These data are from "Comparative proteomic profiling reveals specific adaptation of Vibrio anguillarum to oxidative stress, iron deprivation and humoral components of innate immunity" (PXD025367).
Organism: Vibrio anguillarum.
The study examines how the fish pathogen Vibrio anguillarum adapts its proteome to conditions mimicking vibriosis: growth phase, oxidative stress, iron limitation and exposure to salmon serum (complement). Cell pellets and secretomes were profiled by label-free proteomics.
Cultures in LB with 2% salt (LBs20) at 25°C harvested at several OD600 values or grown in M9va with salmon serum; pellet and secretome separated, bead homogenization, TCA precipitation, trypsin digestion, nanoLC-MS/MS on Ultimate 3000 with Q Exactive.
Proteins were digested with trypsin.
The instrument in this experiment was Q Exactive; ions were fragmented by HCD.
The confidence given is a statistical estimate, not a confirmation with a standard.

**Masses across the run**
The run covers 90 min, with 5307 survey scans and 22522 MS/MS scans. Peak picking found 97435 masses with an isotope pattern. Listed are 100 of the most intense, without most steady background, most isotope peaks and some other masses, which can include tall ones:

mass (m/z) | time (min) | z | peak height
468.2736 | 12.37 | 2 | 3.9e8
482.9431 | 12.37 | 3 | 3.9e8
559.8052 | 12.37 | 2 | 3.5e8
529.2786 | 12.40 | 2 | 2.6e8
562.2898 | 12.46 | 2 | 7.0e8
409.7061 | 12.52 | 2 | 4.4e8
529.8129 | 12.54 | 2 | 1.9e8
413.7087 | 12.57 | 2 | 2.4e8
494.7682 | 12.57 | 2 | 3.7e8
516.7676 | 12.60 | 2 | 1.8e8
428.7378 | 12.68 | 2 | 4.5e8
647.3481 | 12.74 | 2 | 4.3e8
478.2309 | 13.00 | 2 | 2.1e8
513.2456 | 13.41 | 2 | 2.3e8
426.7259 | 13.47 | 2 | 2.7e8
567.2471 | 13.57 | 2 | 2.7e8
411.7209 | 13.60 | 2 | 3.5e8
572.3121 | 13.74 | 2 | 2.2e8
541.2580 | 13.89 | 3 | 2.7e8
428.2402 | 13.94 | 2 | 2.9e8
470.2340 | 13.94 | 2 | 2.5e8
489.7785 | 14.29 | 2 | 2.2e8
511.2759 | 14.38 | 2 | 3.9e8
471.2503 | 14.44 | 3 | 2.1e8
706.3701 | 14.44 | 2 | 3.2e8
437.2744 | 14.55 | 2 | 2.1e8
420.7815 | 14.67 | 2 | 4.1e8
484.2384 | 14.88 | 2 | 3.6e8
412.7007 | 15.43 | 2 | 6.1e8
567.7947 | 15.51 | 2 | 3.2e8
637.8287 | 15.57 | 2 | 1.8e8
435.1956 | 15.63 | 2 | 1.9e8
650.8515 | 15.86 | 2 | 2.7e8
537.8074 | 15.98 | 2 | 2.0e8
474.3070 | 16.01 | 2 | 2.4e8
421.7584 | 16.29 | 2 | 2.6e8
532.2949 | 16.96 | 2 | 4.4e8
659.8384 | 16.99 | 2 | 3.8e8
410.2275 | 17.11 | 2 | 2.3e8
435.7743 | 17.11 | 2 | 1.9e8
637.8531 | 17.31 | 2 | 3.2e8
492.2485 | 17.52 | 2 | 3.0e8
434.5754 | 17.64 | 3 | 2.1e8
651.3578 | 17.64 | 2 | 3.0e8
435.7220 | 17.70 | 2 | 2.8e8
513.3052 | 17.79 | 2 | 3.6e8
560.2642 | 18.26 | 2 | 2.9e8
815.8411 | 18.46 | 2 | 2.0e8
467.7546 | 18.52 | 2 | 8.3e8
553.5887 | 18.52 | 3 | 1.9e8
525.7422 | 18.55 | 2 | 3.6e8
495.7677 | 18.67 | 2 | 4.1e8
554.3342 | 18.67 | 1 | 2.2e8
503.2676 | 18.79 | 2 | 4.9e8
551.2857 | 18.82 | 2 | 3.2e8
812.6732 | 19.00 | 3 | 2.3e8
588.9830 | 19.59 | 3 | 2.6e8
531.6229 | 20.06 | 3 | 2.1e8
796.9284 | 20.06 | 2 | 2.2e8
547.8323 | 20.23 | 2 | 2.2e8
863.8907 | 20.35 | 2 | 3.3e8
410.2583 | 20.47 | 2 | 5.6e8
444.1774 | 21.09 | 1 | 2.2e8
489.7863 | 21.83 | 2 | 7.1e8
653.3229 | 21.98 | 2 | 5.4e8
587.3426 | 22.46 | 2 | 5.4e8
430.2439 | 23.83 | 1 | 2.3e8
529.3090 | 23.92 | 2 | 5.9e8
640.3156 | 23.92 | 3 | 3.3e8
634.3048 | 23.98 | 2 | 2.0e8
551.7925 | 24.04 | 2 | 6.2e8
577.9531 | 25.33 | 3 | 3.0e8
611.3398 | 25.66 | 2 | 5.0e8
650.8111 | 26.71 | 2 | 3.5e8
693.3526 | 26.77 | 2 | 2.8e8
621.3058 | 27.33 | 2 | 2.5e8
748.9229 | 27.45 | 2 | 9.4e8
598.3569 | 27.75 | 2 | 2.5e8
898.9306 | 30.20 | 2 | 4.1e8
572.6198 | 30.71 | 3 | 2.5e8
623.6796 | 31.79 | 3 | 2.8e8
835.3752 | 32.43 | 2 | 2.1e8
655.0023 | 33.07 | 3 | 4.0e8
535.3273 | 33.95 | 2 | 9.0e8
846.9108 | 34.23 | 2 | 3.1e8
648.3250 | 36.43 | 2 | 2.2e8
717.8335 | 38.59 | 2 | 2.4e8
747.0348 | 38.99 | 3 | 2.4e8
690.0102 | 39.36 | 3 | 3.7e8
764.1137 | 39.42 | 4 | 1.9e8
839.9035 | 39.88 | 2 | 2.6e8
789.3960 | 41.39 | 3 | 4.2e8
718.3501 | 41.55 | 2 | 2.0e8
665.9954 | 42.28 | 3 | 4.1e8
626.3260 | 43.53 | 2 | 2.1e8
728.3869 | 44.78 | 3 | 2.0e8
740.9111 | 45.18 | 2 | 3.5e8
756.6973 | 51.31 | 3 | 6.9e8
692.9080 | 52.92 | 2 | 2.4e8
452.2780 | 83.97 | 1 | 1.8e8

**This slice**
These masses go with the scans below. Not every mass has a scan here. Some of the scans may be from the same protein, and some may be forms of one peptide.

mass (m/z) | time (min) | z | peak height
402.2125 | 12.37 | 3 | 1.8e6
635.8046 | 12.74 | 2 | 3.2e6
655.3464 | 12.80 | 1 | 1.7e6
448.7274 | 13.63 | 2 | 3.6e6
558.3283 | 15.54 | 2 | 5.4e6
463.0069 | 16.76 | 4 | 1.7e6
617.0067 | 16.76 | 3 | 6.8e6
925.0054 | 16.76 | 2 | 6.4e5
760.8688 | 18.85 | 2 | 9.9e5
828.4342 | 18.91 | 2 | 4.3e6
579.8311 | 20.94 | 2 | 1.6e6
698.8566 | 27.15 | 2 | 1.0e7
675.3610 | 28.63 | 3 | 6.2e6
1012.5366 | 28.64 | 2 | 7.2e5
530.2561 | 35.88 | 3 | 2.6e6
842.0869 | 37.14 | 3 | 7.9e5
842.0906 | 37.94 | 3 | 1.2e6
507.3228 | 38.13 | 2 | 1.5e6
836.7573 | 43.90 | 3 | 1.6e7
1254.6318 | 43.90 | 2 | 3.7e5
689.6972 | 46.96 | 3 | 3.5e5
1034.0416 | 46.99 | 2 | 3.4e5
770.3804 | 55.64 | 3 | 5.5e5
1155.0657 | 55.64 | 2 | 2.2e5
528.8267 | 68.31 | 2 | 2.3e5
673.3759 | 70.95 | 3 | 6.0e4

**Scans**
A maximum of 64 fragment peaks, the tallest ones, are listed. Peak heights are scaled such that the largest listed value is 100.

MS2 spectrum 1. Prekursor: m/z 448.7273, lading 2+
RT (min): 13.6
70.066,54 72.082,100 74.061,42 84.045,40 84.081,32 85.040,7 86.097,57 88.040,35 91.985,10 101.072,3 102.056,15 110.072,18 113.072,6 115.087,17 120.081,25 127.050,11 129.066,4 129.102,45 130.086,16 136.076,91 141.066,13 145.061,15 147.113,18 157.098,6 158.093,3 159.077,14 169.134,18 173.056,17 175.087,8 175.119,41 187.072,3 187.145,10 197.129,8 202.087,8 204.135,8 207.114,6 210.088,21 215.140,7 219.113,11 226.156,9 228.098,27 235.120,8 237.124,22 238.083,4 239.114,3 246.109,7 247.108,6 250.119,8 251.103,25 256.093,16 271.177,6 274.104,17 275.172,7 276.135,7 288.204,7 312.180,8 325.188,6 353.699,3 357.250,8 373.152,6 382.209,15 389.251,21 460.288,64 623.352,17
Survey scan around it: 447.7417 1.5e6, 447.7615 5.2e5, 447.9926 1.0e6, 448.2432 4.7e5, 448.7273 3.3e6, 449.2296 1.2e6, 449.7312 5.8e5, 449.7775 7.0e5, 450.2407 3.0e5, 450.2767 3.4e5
Peptide: DGTYATIR (confidence 0.95)
Protein: Large ribosomal subunit protein uL2 (rplB, A0A191W6P6)
Labelled peaks:
imm. Y: 136.076
y4: 460.288
imm. L/I: 86.097
imm. T: 74.061
y1: 175.119
a1: 88.040
y3: 389.251
y5: 623.352
b2: 173.056
b3: 274.104
b3-H2O: 256.093
y7-H2O 2+: 382.209
a2: 145.061
y5 2+: 312.180
y2: 288.204
a3: 246.109
y2-NH3: 271.177
y1-NH3: 158.093
y6-H2O 2+: 353.699

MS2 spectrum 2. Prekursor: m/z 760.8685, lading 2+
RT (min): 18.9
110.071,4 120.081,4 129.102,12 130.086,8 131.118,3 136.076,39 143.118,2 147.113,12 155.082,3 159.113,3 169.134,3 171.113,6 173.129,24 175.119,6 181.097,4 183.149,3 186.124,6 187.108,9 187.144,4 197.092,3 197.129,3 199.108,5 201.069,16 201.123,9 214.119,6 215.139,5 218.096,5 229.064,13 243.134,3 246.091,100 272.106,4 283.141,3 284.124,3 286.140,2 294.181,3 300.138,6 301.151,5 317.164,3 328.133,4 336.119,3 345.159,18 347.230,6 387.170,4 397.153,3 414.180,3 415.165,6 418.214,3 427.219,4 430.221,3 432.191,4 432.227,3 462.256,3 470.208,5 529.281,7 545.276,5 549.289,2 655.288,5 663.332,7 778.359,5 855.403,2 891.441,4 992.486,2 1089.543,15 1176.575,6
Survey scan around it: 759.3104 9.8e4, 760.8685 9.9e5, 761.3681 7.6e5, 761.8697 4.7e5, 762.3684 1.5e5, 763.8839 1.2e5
Peptide: MNVSPTLDNSDSIK (confidence 0.99)
Protein: 3',5'-cyclic adenosine monophosphate phosphodiesterase CpdA (cpdA, A0AAW4BER9)
Labelled peaks:
b2: 246.091
internal SI-CO: 173.129
b3: 345.159
y10: 1089.543
b2-NH3: 229.064
y1: 147.113
y1-H2O: 129.102
internal VS: 187.108
internal SI: 201.123
y1-NH3: 130.086
y6: 663.332
internal NV: 214.119
internal PT-CO: 171.113
y11: 1176.575
internal NV-CO: 186.124
b4-NH3: 415.165
y3: 347.230
internal PT: 199.108
y7: 778.359
y10 2+: 545.276
a2: 218.096
internal NVS: 301.151
internal TL: 215.139
b4: 432.191
y8: 891.441
internal TL-CO: 187.144
internal PTLD: 427.219
internal PT-H2O: 181.097
b3-NH3: 328.133
internal NVS-H2O: 283.141
b4-H2O: 414.180
internal VS-CO: 159.113
y4: 462.256
internal TL-H2O: 197.129
a3: 317.164
y5: 549.289
internal SPT: 286.140
y9: 992.486

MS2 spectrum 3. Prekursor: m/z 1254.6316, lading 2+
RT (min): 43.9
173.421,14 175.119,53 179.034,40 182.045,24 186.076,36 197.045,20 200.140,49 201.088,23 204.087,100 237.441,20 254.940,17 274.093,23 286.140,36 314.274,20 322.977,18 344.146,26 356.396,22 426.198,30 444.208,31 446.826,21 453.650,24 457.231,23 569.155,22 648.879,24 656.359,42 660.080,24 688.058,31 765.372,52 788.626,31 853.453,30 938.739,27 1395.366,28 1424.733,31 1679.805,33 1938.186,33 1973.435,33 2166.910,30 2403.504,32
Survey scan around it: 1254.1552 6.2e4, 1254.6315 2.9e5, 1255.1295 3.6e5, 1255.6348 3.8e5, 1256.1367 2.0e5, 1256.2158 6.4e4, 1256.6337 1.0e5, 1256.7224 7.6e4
Peptide: AKEDVIEMQGTVLDTLPNTMFR (confidence 0.60)
Protein: Translation initiation factor IF-1 (infA, A0A191W388), if the peptide is right
Labelled peaks:
y1: 175.119
y6: 765.372
b2: 200.140
b6: 656.359
b4: 444.208
b4-H2O: 426.198
internal EDV: 344.146
internal EDVI: 457.231

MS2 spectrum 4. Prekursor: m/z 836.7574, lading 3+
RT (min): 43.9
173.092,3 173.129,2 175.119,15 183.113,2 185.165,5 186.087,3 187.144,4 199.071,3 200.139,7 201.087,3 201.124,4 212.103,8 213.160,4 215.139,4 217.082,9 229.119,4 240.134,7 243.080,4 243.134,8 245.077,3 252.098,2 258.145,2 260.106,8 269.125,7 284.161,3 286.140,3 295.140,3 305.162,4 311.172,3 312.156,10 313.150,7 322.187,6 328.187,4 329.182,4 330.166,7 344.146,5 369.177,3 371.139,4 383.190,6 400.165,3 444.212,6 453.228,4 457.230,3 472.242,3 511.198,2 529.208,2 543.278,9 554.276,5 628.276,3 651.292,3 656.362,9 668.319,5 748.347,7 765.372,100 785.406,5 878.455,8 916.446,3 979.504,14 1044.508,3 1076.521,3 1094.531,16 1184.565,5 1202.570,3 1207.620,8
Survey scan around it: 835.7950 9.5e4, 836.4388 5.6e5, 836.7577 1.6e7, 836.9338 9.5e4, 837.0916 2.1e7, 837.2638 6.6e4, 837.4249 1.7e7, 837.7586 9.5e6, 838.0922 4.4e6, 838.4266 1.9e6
Peptide: AKEDVIEMQGTVLDTLPNTMFR (confidence 0.99)
Protein: Translation initiation factor IF-1 (infA, A0A191W388)
Labelled peaks:
y6: 765.372
y9: 1094.531
y1: 175.119
y8: 979.504
b3-NH3: 312.156
b6: 656.362
internal DT: 217.082
b5: 543.278
internal MQ: 260.106
internal PN: 212.103
y10: 1207.620
internal IE: 243.134
y7: 878.455
b2: 200.139
internal KE-H2O: 240.134
internal PNT: 313.150
y6-NH3: 748.347
internal LDT: 330.166
y2: 322.187
b4: 444.212
y6 2+: 383.190
internal EDV: 344.146
y5: 668.319
b7: 785.406
y4: 554.276
internal VI-CO: 185.165
b11-H2O: 1184.565
b3: 329.182
internal VI: 213.160
internal LD: 229.119
internal TV: 201.124
y3: 453.228
internal TL-CO: 187.144
internal DVI: 328.187
y2-NH3: 305.162
internal TL: 215.139
internal KEDV: 472.242
b8: 916.446
y5-NH3: 651.292
b9: 1044.508
internal DT-H2O: 199.071
internal PNT-H2O: 295.140
y9-H2O: 1076.521
internal EDVI: 457.230
b11: 1202.570
internal QG: 186.087
internal ED: 245.077
b3-H2O: 311.172
b2-NH3: 183.113
internal TV-CO: 173.129
internal KE: 258.145

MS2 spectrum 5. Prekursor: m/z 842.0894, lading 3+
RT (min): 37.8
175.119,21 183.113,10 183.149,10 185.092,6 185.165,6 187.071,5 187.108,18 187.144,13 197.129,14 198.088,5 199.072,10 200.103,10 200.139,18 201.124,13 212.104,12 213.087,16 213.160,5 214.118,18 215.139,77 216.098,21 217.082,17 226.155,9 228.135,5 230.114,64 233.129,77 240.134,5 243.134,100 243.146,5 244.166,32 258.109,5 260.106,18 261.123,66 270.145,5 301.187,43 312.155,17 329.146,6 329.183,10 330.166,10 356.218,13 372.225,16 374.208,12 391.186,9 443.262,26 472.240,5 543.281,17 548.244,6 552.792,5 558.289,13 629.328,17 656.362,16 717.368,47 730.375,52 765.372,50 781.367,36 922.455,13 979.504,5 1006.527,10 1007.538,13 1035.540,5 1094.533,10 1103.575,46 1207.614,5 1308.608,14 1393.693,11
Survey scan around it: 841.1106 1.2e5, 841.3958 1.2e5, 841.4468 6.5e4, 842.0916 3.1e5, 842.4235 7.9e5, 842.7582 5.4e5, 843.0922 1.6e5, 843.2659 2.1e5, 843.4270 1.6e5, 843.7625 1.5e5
Against scan 4, this peptide measures about 16.00 Da heavier. Recurring here: scan 4's b3, b5, b6, y1, y6, y8, y9 and y10.
Peptide: AKEDVIEM[Oxidation]QGTVLDTLPNTMFR (confidence 0.90)
Protein: Translation initiation factor IF-1 (infA, A0A191W388)
Labelled peaks:
y6: 765.372
a3: 301.187
y1: 175.119
b2: 200.139
b3-NH3: 312.155
b5: 543.281
b6: 656.362
b2-NH3: 183.113
y9: 1094.533
b3: 329.183
y8: 979.504
y10: 1207.614

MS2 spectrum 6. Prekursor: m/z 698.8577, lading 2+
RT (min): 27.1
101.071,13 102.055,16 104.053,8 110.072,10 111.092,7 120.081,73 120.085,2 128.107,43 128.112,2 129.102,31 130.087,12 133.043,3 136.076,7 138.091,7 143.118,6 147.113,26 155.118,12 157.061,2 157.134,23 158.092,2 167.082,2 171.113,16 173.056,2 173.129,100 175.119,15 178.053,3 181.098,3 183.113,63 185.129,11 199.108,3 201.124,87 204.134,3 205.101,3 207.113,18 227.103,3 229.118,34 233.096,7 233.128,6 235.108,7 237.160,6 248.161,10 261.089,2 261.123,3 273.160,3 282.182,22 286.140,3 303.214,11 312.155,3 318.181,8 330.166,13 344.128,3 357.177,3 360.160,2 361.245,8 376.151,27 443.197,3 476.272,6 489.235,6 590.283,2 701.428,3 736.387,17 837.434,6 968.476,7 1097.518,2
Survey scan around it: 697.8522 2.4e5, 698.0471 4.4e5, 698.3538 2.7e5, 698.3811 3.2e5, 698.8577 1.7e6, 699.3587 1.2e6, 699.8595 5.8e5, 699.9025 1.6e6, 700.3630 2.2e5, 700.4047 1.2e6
Peptide: VTVEMTPYDLTK (confidence 0.99)
Protein: Translation initiation factor IF-1 (infA, A0A191W388)
Labelled peaks:
a2: 173.129
b2: 201.124
b2-H2O: 183.113
internal VE: 229.118
y1-H2O: 129.102
internal PYD: 376.151
y1: 147.113
b3-H2O: 282.182
y6: 736.387
internal TP-CO: 171.113
imm. E: 102.055
internal TVE: 330.166
y1-NH3: 130.087
y2: 248.161
imm. M: 104.053
y3: 361.245
y8: 968.476
internal MT: 233.096
imm. Y: 136.076
y7: 837.434
y4: 476.272
internal PYDL: 489.235
internal PY-CO: 233.128
internal TVE-H2O: 312.155
internal TP: 199.108
internal PY: 261.123
internal MT-CO: 205.101
internal TP-H2O: 181.098
internal VEM: 360.160
y9: 1097.518
internal EM: 261.089
y10-NH3 2+: 590.283

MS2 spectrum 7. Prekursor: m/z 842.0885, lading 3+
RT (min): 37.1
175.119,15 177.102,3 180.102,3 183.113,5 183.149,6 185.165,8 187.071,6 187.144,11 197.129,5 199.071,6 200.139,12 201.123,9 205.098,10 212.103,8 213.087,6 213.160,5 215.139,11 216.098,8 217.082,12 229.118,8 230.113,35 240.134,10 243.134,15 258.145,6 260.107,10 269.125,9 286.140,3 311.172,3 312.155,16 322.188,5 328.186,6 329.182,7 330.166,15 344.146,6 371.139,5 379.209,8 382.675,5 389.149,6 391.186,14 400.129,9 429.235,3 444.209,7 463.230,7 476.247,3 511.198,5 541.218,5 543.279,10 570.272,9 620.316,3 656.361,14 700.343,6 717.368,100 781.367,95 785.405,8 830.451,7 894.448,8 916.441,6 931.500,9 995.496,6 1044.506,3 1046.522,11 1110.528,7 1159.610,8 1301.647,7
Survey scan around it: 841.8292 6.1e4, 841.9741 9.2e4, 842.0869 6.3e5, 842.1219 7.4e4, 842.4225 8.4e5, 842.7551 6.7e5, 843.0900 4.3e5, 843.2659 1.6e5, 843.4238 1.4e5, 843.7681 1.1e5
Same precursor as scan 5. A modification may sit on another residue here, which would move the fragments between the two sites. Recurring here: that scan's b2, b3, b5, b6 and y1.
Peptide: AKEDVIEMQGTVLDTLPNTM[Oxidation]FR (confidence 0.99)
Protein: Translation initiation factor IF-1 (infA, A0A191W388)
Labelled peaks:
y6-CH4SO: 717.368
y6: 781.367
b3-NH3: 312.155
y1: 175.119
internal LDT: 330.166
y6 2+: 391.186
b6: 656.361
b2: 200.139
y9-CH4SO: 1046.522
b5: 543.279
internal GTV-H2O: 240.134
y8-CH4SO: 931.500
y4: 570.272
y10-CH4SO: 1159.610
b7: 785.405
y7: 894.448
y7-CH4SO: 830.451
b12: 1301.647
b4: 444.209
b3: 329.182
y9: 1110.528
internal EDV: 344.146
internal GTV: 258.145
internal DVI: 328.186
y8: 995.496
b8: 916.441
internal EMQ: 389.149
y6-NH3 2+: 382.675
b2-NH3: 183.113
internal EMQ-H2O: 371.139
y2: 322.188
internal TVLD: 429.235
b9: 1044.506
y5-CH4SO: 620.316
b3-H2O: 311.172

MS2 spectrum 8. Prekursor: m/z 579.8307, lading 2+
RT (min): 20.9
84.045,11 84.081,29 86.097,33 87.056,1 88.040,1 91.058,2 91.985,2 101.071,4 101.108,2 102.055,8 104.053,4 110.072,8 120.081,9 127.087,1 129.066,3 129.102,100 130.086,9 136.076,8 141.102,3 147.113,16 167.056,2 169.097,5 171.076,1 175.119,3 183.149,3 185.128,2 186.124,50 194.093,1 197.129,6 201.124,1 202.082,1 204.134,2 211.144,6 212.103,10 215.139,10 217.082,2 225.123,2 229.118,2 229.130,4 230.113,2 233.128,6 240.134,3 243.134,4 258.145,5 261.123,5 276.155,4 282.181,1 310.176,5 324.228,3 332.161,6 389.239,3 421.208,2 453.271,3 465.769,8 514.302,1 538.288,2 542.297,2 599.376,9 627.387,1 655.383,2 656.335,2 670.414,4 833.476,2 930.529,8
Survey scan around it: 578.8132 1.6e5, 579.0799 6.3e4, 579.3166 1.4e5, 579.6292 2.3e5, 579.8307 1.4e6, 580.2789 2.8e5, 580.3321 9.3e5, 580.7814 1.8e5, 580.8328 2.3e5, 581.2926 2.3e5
Peptide: [Carbamyl]-GKPYAPLLEK (confidence 0.85)
Protein: Large ribosomal subunit protein uL2 (rplB, A0A191W6P6)
Labelled peaks:
y1-H2O: 129.102
imm. L/I: 86.097
imm. K-NH3: 84.081
y1: 147.113
imm. E-H2O: 84.045
b2-NH3: 212.103
y5: 599.376
y1-NH3: 130.086
imm. Y: 136.076
y8: 930.529
y8 2+: 465.769
imm. E: 102.055
internal PYA: 332.161
y2-H2O: 258.145
y6: 670.414
b2: 229.130
y2: 276.155
internal PLLE: 453.271
internal PLL: 324.228
y3: 389.239
internal PYAPL: 542.297
y7: 833.476
internal PYAPLL: 655.383
imm. K: 101.108
internal APL: 282.181

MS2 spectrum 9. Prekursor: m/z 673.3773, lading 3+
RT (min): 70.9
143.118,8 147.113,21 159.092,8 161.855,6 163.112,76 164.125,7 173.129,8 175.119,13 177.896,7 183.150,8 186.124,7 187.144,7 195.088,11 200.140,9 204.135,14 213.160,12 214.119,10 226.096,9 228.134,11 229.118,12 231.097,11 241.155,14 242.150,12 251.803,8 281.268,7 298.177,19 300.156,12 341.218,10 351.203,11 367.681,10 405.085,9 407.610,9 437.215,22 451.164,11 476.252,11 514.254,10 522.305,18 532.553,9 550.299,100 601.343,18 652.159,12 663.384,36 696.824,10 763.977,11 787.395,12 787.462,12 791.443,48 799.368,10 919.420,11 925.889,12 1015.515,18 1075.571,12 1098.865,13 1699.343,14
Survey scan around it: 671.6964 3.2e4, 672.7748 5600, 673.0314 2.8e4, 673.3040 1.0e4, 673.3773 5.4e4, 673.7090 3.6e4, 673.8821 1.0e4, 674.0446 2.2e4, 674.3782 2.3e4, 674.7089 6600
Peptide: HGELIIQVIDAVEHLFGK (confidence 0.99)
Protein: Transcriptional regulator (EAY07_07740, A0AAW4AI06)
Labelled peaks:
b5: 550.299
b7: 791.443
b6: 663.384
b4: 437.215
y1: 147.113
y9: 1015.515
a5: 522.305
y5: 601.343
y2: 204.135
internal GEL: 300.156
y3: 351.203
b2: 195.088
internal IQV: 341.218
y2-H2O: 186.124

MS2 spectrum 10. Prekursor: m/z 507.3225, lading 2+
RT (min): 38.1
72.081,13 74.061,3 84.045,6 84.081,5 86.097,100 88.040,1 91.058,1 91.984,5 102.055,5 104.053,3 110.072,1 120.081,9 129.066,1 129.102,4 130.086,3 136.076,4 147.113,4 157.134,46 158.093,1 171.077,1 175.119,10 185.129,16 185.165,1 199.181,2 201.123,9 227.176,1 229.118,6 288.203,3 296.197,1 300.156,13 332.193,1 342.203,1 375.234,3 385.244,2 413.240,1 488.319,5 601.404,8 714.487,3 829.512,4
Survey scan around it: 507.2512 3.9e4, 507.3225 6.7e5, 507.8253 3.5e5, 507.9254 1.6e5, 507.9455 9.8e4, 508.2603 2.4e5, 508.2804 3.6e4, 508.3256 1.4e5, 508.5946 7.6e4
Peptide: ALDIIISLR (confidence 0.99)
Protein: Flagellar secretion chaperone FliS (fliS, A0A191W5D7)
Labelled peaks:
imm. L/I: 86.097
a2: 157.134
b2: 185.129
b3: 300.156
y1: 175.119
internal IS: 201.123
y5: 601.404
internal LD: 229.118
y4: 488.319
y7: 829.512
y3: 375.234
y6: 714.487
y2: 288.203
a4: 385.244
internal II-CO: 199.181
b4: 413.240
internal LDI: 342.203
y1-NH3: 158.093
internal II: 227.176
imm. D: 88.040

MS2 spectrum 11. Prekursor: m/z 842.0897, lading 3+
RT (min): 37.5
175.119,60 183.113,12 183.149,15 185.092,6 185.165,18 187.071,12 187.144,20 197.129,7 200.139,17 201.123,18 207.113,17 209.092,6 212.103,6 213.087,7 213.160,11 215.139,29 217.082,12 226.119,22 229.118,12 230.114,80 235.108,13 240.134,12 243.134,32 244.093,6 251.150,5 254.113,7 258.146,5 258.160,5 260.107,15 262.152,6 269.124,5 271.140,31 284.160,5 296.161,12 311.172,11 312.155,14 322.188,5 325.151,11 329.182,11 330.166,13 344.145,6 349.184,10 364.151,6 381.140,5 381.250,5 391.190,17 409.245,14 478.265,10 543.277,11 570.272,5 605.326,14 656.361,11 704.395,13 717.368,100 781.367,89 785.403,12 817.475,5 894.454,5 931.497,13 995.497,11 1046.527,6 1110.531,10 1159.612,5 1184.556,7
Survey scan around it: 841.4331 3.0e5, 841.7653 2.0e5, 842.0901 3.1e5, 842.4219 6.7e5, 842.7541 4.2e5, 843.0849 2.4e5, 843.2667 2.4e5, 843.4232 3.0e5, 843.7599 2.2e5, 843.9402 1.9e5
Same precursor as scan 5 and at about the same time. A modification may sit on another residue here, which would move the fragments between the two sites. The peaks in common include scan 5's b2, b3, b5, b6 and y1.
Peptide: AKEDVIEMQGTVLDTLPNTM[Oxidation]FR (confidence 0.99)
Protein: Translation initiation factor IF-1 (infA, A0A191W388)
Labelled peaks:
y6-CH4SO: 717.368
y6: 781.367
y1: 175.119
b2: 200.139
y6 2+: 391.190
b3-NH3: 312.155
y8-CH4SO: 931.497
internal LDT: 330.166
internal GTV-H2O: 240.134
b7: 785.403
b2-NH3: 183.113
b5: 543.277
b6: 656.361
y8: 995.497
b3-H2O: 311.172
b3: 329.182
y9: 1110.531
b11-H2O: 1184.556
internal EDV: 344.145
y9-CH4SO: 1046.527
internal GTV: 258.146
y7: 894.454
y10-CH4SO: 1159.612
y2: 322.188
y4: 570.272

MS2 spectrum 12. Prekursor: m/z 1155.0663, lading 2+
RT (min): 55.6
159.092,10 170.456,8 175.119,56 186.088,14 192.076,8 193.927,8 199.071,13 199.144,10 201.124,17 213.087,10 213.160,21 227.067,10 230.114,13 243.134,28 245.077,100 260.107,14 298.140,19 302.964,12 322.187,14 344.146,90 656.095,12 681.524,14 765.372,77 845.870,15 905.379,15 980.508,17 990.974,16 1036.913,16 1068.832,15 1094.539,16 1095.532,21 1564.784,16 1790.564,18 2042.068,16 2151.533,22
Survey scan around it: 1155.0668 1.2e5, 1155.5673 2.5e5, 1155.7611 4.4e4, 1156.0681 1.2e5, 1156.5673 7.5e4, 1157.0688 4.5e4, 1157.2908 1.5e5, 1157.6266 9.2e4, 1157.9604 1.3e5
Relative to scan 4, the neutral mass is about 199.13 Da lighter. Shared peaks include scan 4's y1, y2, y6 and y9. Shifted by that mass: scan 4's b4 to 245.077 (b2 here), b5 to 344.146 (b3 here).
Peptide: EDVIEMQGTVLDTLPNTMFR (confidence 0.90)
Protein: Translation initiation factor IF-1 (infA, A0A191W388)
Labelled peaks:
b2: 245.077
b3: 344.146
y6: 765.372
y1: 175.119
internal IE: 243.134
internal VI: 213.160
internal TV: 201.124
y9: 1094.539
internal MQ: 260.107
internal QG: 186.088
y2: 322.187
b2-H2O: 227.067

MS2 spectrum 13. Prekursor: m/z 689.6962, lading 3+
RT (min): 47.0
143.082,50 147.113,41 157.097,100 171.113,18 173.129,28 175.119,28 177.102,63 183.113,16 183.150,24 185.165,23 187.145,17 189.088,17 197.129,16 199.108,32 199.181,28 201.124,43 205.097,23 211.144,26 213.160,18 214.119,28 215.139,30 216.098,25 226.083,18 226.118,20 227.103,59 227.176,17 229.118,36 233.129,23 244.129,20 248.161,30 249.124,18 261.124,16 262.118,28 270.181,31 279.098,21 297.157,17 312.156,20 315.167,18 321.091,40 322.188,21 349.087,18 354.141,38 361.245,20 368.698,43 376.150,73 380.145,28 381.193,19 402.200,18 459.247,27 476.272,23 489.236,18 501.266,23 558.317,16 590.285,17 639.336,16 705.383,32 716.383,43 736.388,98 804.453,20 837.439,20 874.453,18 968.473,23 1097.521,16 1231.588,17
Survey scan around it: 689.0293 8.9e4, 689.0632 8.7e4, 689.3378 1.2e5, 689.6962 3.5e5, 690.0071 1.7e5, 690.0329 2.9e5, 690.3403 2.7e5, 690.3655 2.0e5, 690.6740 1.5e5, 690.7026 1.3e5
Compared with scan 6, this peptide measures about 670.37 Da heavier. Shared peaks include scan 6's y1, y2, y3, y4, y6, y7, y8 and y9.
Peptide: [Carbamyl]-ILTGDKVTVEMTPYDLTK (confidence 0.90)
Protein: Translation initiation factor IF-1 (infA, A0A191W388)
Labelled peaks:
b1: 157.097
y6: 736.388
internal PYD: 376.150
y6 2+: 368.698
y1: 147.113
b2: 270.181
y2: 248.161
y4-NH3: 459.247
y8: 968.473
y4: 476.272
y3: 361.245
y7: 837.439
internal TGDK: 402.200
internal PYDL: 489.236
y10-NH3 2+: 590.285
y9: 1097.521
y5: 639.336

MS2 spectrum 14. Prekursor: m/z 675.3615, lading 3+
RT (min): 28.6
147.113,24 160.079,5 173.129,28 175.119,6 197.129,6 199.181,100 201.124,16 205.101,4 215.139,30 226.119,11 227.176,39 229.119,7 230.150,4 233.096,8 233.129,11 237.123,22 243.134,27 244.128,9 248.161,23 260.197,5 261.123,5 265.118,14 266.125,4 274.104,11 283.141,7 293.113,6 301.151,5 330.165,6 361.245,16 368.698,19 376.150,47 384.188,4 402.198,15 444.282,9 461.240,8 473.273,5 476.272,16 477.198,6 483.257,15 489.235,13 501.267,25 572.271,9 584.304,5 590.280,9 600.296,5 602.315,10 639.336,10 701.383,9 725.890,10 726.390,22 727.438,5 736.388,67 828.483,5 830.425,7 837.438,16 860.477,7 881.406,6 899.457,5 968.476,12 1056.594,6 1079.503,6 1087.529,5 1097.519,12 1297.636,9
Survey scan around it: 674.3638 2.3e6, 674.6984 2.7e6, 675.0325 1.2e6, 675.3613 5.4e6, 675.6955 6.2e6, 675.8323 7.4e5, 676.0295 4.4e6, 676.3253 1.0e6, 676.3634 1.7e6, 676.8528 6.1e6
Relative to scan 13, the neutral mass is about 43.00 Da lighter. The peaks in common include scan 13's y3, y4, y5, y6, y6 2+, y7, y8 and y9. Shifted by that mass: scan 13's b2 to 227.176.
Peptide: ILTGDKVTVEMTPYDLTK (confidence 0.99)
Protein: Translation initiation factor IF-1 (infA, A0A191W388)
Labelled peaks:
a2: 199.181
y6: 736.388
internal PYD: 376.150
b2: 227.176
internal LT: 215.139
internal VT-CO: 173.129
y1: 147.113
y2: 248.161
y6 2+: 368.698
y7: 837.438
y3: 361.245
internal VT: 201.124
y4: 476.272
internal TGDK: 402.198
internal PYDL: 489.235
y9: 1097.519
y8: 968.476
internal PY-CO: 233.129
internal TGD: 274.104
y5: 639.336
y11: 1297.636
internal DK: 244.128
y10-NH3 2+: 590.280
internal MT: 233.096
internal VE: 229.119
y9-H2O: 1079.503
internal LT-H2O: 197.129
internal TVE: 330.165
b10: 1056.594
internal TPYD: 477.198
internal GDK: 301.151
internal PY: 261.123
b7: 727.438
y16 2+: 899.457
b8: 828.483
internal MT-CO: 205.101
y2-H2O: 230.150

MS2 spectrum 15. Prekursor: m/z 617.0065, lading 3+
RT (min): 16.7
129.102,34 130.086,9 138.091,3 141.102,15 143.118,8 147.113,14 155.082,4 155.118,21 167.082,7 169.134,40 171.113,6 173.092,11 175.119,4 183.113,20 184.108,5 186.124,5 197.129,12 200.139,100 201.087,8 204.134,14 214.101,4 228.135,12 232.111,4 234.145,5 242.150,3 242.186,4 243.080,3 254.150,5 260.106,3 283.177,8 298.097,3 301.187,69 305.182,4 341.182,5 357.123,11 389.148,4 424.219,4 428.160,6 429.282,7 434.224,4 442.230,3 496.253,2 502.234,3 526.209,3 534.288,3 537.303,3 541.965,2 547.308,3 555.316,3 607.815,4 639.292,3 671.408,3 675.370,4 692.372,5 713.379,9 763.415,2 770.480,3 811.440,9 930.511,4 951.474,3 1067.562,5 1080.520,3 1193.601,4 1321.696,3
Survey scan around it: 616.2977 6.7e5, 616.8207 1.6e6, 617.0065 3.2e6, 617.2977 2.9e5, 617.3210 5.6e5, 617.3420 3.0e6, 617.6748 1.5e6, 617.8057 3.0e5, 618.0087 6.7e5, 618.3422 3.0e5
Peptide: NIPVGSTIHC[Carbamidomethyl]VELKPGK (confidence 0.99)
Protein: Large ribosomal subunit protein uL2 (rplB, A0A191W6P6)
Labelled peaks:
a2: 200.139
y3: 301.187
internal PV-CO: 169.134
y1-H2O: 129.102
y2: 204.134
y1: 147.113
internal PV: 197.129
b2: 228.135
y15 2+: 811.440
y1-NH3: 130.086
y13 2+: 713.379
y3-H2O: 283.177
y4: 429.282
internal PVGS: 341.182
internal PVG: 254.150
y9: 1067.562
y2-H2O: 186.124
internal C[Carbamidomethyl]VE: 389.148
y8: 930.511
internal PG: 155.082
internal C[Carbamidomethyl]V-CO: 232.111
internal LK: 242.186
y9 2+: 534.288
internal C[Carbamidomethyl]V: 260.106
internal PVGST: 442.230
y6: 671.408
internal HC[Carbamidomethyl]: 298.097
internal PVGSTI: 555.316
internal HC[Carbamidomethyl]VE: 526.209
internal C[Carbamidomethyl]VEL: 502.234
y7: 770.480

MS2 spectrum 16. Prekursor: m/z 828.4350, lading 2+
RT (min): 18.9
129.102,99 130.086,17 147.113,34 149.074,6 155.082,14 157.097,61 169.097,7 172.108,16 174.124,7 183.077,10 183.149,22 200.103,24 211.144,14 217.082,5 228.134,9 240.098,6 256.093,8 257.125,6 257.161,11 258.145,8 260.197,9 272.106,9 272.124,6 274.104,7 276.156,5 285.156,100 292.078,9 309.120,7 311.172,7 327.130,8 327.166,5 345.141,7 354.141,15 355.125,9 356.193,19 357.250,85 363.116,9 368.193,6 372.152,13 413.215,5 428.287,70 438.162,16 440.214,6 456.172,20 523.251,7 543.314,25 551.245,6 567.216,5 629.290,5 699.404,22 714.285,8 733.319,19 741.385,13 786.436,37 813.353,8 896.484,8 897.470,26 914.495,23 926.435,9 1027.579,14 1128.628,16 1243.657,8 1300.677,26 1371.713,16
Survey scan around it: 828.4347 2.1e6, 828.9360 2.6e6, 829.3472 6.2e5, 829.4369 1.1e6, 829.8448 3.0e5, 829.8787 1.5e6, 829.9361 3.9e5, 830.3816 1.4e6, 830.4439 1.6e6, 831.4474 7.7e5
Peptide: GVQAGDTIQSGVDAPIK (confidence 0.99)
Protein: Large ribosomal subunit protein uL2 (rplB, A0A191W6P6)
Labelled peaks:
b3: 285.156
a2: 129.102
y3: 357.250
y4: 428.287
b2: 157.097
y8: 786.436
y1: 147.113
y13: 1300.677
y9-NH3: 897.470
y5: 543.314
internal QA: 200.103
y9: 914.495
y7: 699.404
internal PI-CO: 183.149
b4: 356.193
y1-NH3: 130.086
y11: 1128.628
internal QA-CO: 172.108
y14: 1371.713
y10: 1027.579
internal PI: 211.144
y15-H2O 2+: 741.385
internal QAGD: 372.152
a3: 257.161
y2: 260.197
internal VQ: 228.134
y12: 1243.657
internal GDT-H2O: 256.093
y9-H2O: 896.484
internal GDT: 274.104
internal AGDT: 345.141
internal AP: 169.097
internal QAG: 257.125
internal GVD: 272.124
b5: 413.215
internal DT: 217.082
b7: 629.290

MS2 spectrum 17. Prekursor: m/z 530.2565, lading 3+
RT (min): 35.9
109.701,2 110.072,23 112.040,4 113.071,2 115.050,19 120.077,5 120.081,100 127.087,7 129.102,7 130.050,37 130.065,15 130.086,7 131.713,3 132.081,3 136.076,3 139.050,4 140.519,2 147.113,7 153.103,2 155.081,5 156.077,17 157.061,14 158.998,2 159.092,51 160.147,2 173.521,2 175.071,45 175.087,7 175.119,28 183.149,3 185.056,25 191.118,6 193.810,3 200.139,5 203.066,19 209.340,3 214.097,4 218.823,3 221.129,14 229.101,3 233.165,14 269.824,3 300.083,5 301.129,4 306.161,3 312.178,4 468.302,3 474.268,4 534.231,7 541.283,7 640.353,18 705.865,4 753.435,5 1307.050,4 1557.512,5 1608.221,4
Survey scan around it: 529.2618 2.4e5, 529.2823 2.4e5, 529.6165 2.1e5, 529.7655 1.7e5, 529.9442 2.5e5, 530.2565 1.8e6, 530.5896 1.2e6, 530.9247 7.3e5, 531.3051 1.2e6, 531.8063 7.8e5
Peptide: DSDAFWNIVTQHR (confidence 0.85)
Protein: 3',5'-cyclic adenosine monophosphate phosphodiesterase CpdA (cpdA, A0AAW4BER9)
Labelled peaks:
imm. F: 120.081
imm. W: 159.092
a2: 175.071
y1: 175.119
b2-H2O: 185.056
imm. H: 110.072
b2: 203.066
y5: 640.353
y4: 541.283
y6: 753.435
b3-H2O: 300.083
internal WN: 301.129
y2: 312.178

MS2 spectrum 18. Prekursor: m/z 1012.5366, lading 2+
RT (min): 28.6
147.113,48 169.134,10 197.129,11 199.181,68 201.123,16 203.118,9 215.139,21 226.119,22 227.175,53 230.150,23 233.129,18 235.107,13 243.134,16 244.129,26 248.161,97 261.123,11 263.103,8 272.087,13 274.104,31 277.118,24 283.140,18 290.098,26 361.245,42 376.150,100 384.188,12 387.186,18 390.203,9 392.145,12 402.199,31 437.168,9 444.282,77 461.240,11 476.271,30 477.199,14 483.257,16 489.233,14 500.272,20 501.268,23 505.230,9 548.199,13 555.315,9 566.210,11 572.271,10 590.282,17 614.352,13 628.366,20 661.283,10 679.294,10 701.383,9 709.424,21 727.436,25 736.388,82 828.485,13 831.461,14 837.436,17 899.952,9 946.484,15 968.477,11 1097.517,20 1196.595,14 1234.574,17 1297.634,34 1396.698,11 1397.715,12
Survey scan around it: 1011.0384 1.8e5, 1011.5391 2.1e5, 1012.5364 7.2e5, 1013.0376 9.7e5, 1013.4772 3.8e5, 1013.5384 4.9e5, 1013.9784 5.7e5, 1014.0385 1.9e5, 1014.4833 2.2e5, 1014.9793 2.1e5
The same neutral mass as scan 14, in a different charge state and at about the same time. Shared peaks include scan 14's y2, y3, y4, y6, y7, y8, y9 and y11.
Peptide: ILTGDKVTVEMTPYDLTK (confidence 0.99)
Protein: Translation initiation factor IF-1 (infA, A0A191W388)
Labelled peaks:
internal PYD: 376.150
y2: 248.161
y6: 736.388
a2: 199.181
b2: 227.175
y1: 147.113
y3: 361.245
y11: 1297.634
internal TGDK: 402.199
internal TGD: 274.104
y4: 476.271
internal DK: 244.129
b7: 727.436
y2-H2O: 230.150
b7-H2O: 709.424
internal LT: 215.139
b6: 628.366
b5: 500.272
y9: 1097.517
internal LTGD: 387.186
internal PY-CO: 233.129
y7: 837.436
y10-NH3 2+: 590.282
internal VT: 201.123
internal PYDL: 489.233
internal TPYD: 477.199
y10: 1196.595
b8: 828.485
y12: 1396.698
y8: 968.477
internal PY: 261.123
internal LT-H2O: 197.129
Looks chimeric with: SSDFELLC[Carbamidomethyl]QDGTTQPVTK [z=2] - b3 290.098, b4 437.168, y4 444.282, b5 566.210, b6 679.294, y8 831.461, y9 946.484, y11 1234.574

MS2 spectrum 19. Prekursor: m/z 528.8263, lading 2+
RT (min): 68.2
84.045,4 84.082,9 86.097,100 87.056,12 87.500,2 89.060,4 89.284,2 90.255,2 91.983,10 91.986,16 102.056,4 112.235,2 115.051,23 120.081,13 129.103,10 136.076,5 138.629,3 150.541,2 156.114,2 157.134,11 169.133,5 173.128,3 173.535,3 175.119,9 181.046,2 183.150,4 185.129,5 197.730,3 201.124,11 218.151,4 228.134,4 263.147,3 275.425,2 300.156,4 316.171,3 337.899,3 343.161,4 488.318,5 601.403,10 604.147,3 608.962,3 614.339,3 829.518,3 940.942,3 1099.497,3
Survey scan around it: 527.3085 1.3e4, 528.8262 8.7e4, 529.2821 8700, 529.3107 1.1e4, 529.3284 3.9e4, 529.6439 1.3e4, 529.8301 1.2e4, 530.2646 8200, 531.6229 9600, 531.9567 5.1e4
Against scan 10, this peptide measures about 43.01 Da heavier. Shared peaks include that scan's y1, y4, y5 and y7. Shifted by that mass: that scan's b2 to 228.134, b3 to 343.161.
Peptide: [Carbamyl]-ALDIIISLR (confidence 0.90)
Protein: Flagellar secretion chaperone FliS (fliS, A0A191W5D7)
Labelled peaks:
imm. L/I: 86.097
b1: 115.051
a1: 87.056
internal IS: 201.124
y5: 601.403
y1: 175.119
y4: 488.318
b2: 228.134
b3: 343.161
y7: 829.518
internal IS-CO: 173.128

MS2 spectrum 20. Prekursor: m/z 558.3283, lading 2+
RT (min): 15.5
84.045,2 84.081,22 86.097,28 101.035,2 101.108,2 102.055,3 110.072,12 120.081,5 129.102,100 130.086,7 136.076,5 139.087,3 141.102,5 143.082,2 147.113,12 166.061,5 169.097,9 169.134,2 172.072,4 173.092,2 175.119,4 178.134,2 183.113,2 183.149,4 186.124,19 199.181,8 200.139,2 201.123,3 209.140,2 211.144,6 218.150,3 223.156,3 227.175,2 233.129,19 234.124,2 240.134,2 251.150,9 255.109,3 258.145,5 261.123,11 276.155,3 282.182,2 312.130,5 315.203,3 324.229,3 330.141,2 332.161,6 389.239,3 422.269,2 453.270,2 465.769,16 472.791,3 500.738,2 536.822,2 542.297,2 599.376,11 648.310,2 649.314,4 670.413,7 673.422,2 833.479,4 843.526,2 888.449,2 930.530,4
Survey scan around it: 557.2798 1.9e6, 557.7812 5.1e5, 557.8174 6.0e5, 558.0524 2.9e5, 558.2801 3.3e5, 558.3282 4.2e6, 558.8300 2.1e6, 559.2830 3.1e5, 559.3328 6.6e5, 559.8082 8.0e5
Relative to scan 8, the neutral mass is about 43.00 Da lighter. Shared peaks include that scan's y1, y2, y3, y5, y6, y7, y8 and y8 2+. Shifted by that mass: scan 8's b2 to 186.124.
Peptide: GKPYAPLLEK (confidence 0.99)
Protein: Large ribosomal subunit protein uL2 (rplB, A0A191W6P6)
Labelled peaks:
y1-H2O: 129.102
imm. L/I: 86.097
imm. K-NH3: 84.081
b2: 186.124
y8 2+: 465.769
y1: 147.113
y5: 599.376
b2-NH3: 169.097
y1-NH3: 130.086
y6: 670.413
internal PYA: 332.161
imm. Y: 136.076
y2-H2O: 258.145
y7: 833.479
y8: 930.530
imm. E: 102.055
y3: 389.239
y2: 276.155
internal PLL: 324.229
internal PLLE: 453.270
imm. E-H2O: 84.045
internal APL: 282.182
internal PYAPL: 542.297
imm. K: 101.108

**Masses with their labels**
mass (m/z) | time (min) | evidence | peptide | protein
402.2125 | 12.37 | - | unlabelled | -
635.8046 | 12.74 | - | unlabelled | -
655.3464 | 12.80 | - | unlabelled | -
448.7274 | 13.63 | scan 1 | DGTYATIR | rplB
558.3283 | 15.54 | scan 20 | GKPYAPLLEK | rplB
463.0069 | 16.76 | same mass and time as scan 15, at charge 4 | NIPVGSTIHC[Carbamidomethyl]VELKPGK | rplB
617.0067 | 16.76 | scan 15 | NIPVGSTIHC[Carbamidomethyl]VELKPGK | rplB
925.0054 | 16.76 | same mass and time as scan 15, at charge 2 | NIPVGSTIHC[Carbamidomethyl]VELKPGK | rplB
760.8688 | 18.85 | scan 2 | MNVSPTLDNSDSIK | cpdA
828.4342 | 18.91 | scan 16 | GVQAGDTIQSGVDAPIK | rplB
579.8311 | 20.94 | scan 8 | [Carbamyl]-GKPYAPLLEK | rplB
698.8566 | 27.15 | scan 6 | VTVEMTPYDLTK | infA
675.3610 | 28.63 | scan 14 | ILTGDKVTVEMTPYDLTK | infA
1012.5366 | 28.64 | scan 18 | ILTGDKVTVEMTPYDLTK | infA
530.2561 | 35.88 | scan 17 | DSDAFWNIVTQHR | cpdA
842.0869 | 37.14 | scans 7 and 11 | AKEDVIEMQGTVLDTLPNTM[Oxidation]FR | infA
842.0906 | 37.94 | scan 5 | AKEDVIEM[Oxidation]QGTVLDTLPNTMFR | infA
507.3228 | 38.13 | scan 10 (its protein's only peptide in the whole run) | ALDIIISLR | fliS (rests on one peptide)
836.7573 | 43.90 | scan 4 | AKEDVIEMQGTVLDTLPNTMFR | infA
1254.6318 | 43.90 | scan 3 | AKEDVIEMQGTVLDTLPNTMFR (uncertain) | infA, if the peptide is right
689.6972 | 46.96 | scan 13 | [Carbamyl]-ILTGDKVTVEMTPYDLTK | infA
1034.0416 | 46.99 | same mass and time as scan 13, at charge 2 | [Carbamyl]-ILTGDKVTVEMTPYDLTK | infA
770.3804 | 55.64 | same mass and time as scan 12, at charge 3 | EDVIEMQGTVLDTLPNTMFR | infA
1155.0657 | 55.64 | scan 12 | EDVIEMQGTVLDTLPNTMFR | infA
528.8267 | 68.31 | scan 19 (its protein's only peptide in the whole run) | [Carbamyl]-ALDIIISLR | fliS (rests on one peptide)
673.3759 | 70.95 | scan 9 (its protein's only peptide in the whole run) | HGELIIQVIDAVEHLFGK | Transcriptional regulator (A0AAW4AI06) (rests on one peptide)

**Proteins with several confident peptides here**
- Scans 1, 8, 15, 16 and 20: 4 peptides of Large ribosomal subunit protein uL2 (rplB, A0A191W6P6). These scans cover residues 27-36, 109-125, 134-150 and 168-175 of its 274 residues.
- Scans 2 and 17: 2 peptides of 3',5'-cyclic adenosine monophosphate phosphodiesterase CpdA (cpdA, A0AAW4BER9). These scans cover residues 1-14 and 180-192 of its 273 residues.
- Scans 4, 5, 6, 7, 11, 12, 13, 14 and 18: 4 peptides of Translation initiation factor IF-1 (infA, A0A191W388). These scans cover residues 2-23 and 47-64 of its 72 residues. Scan 3 may belong here too.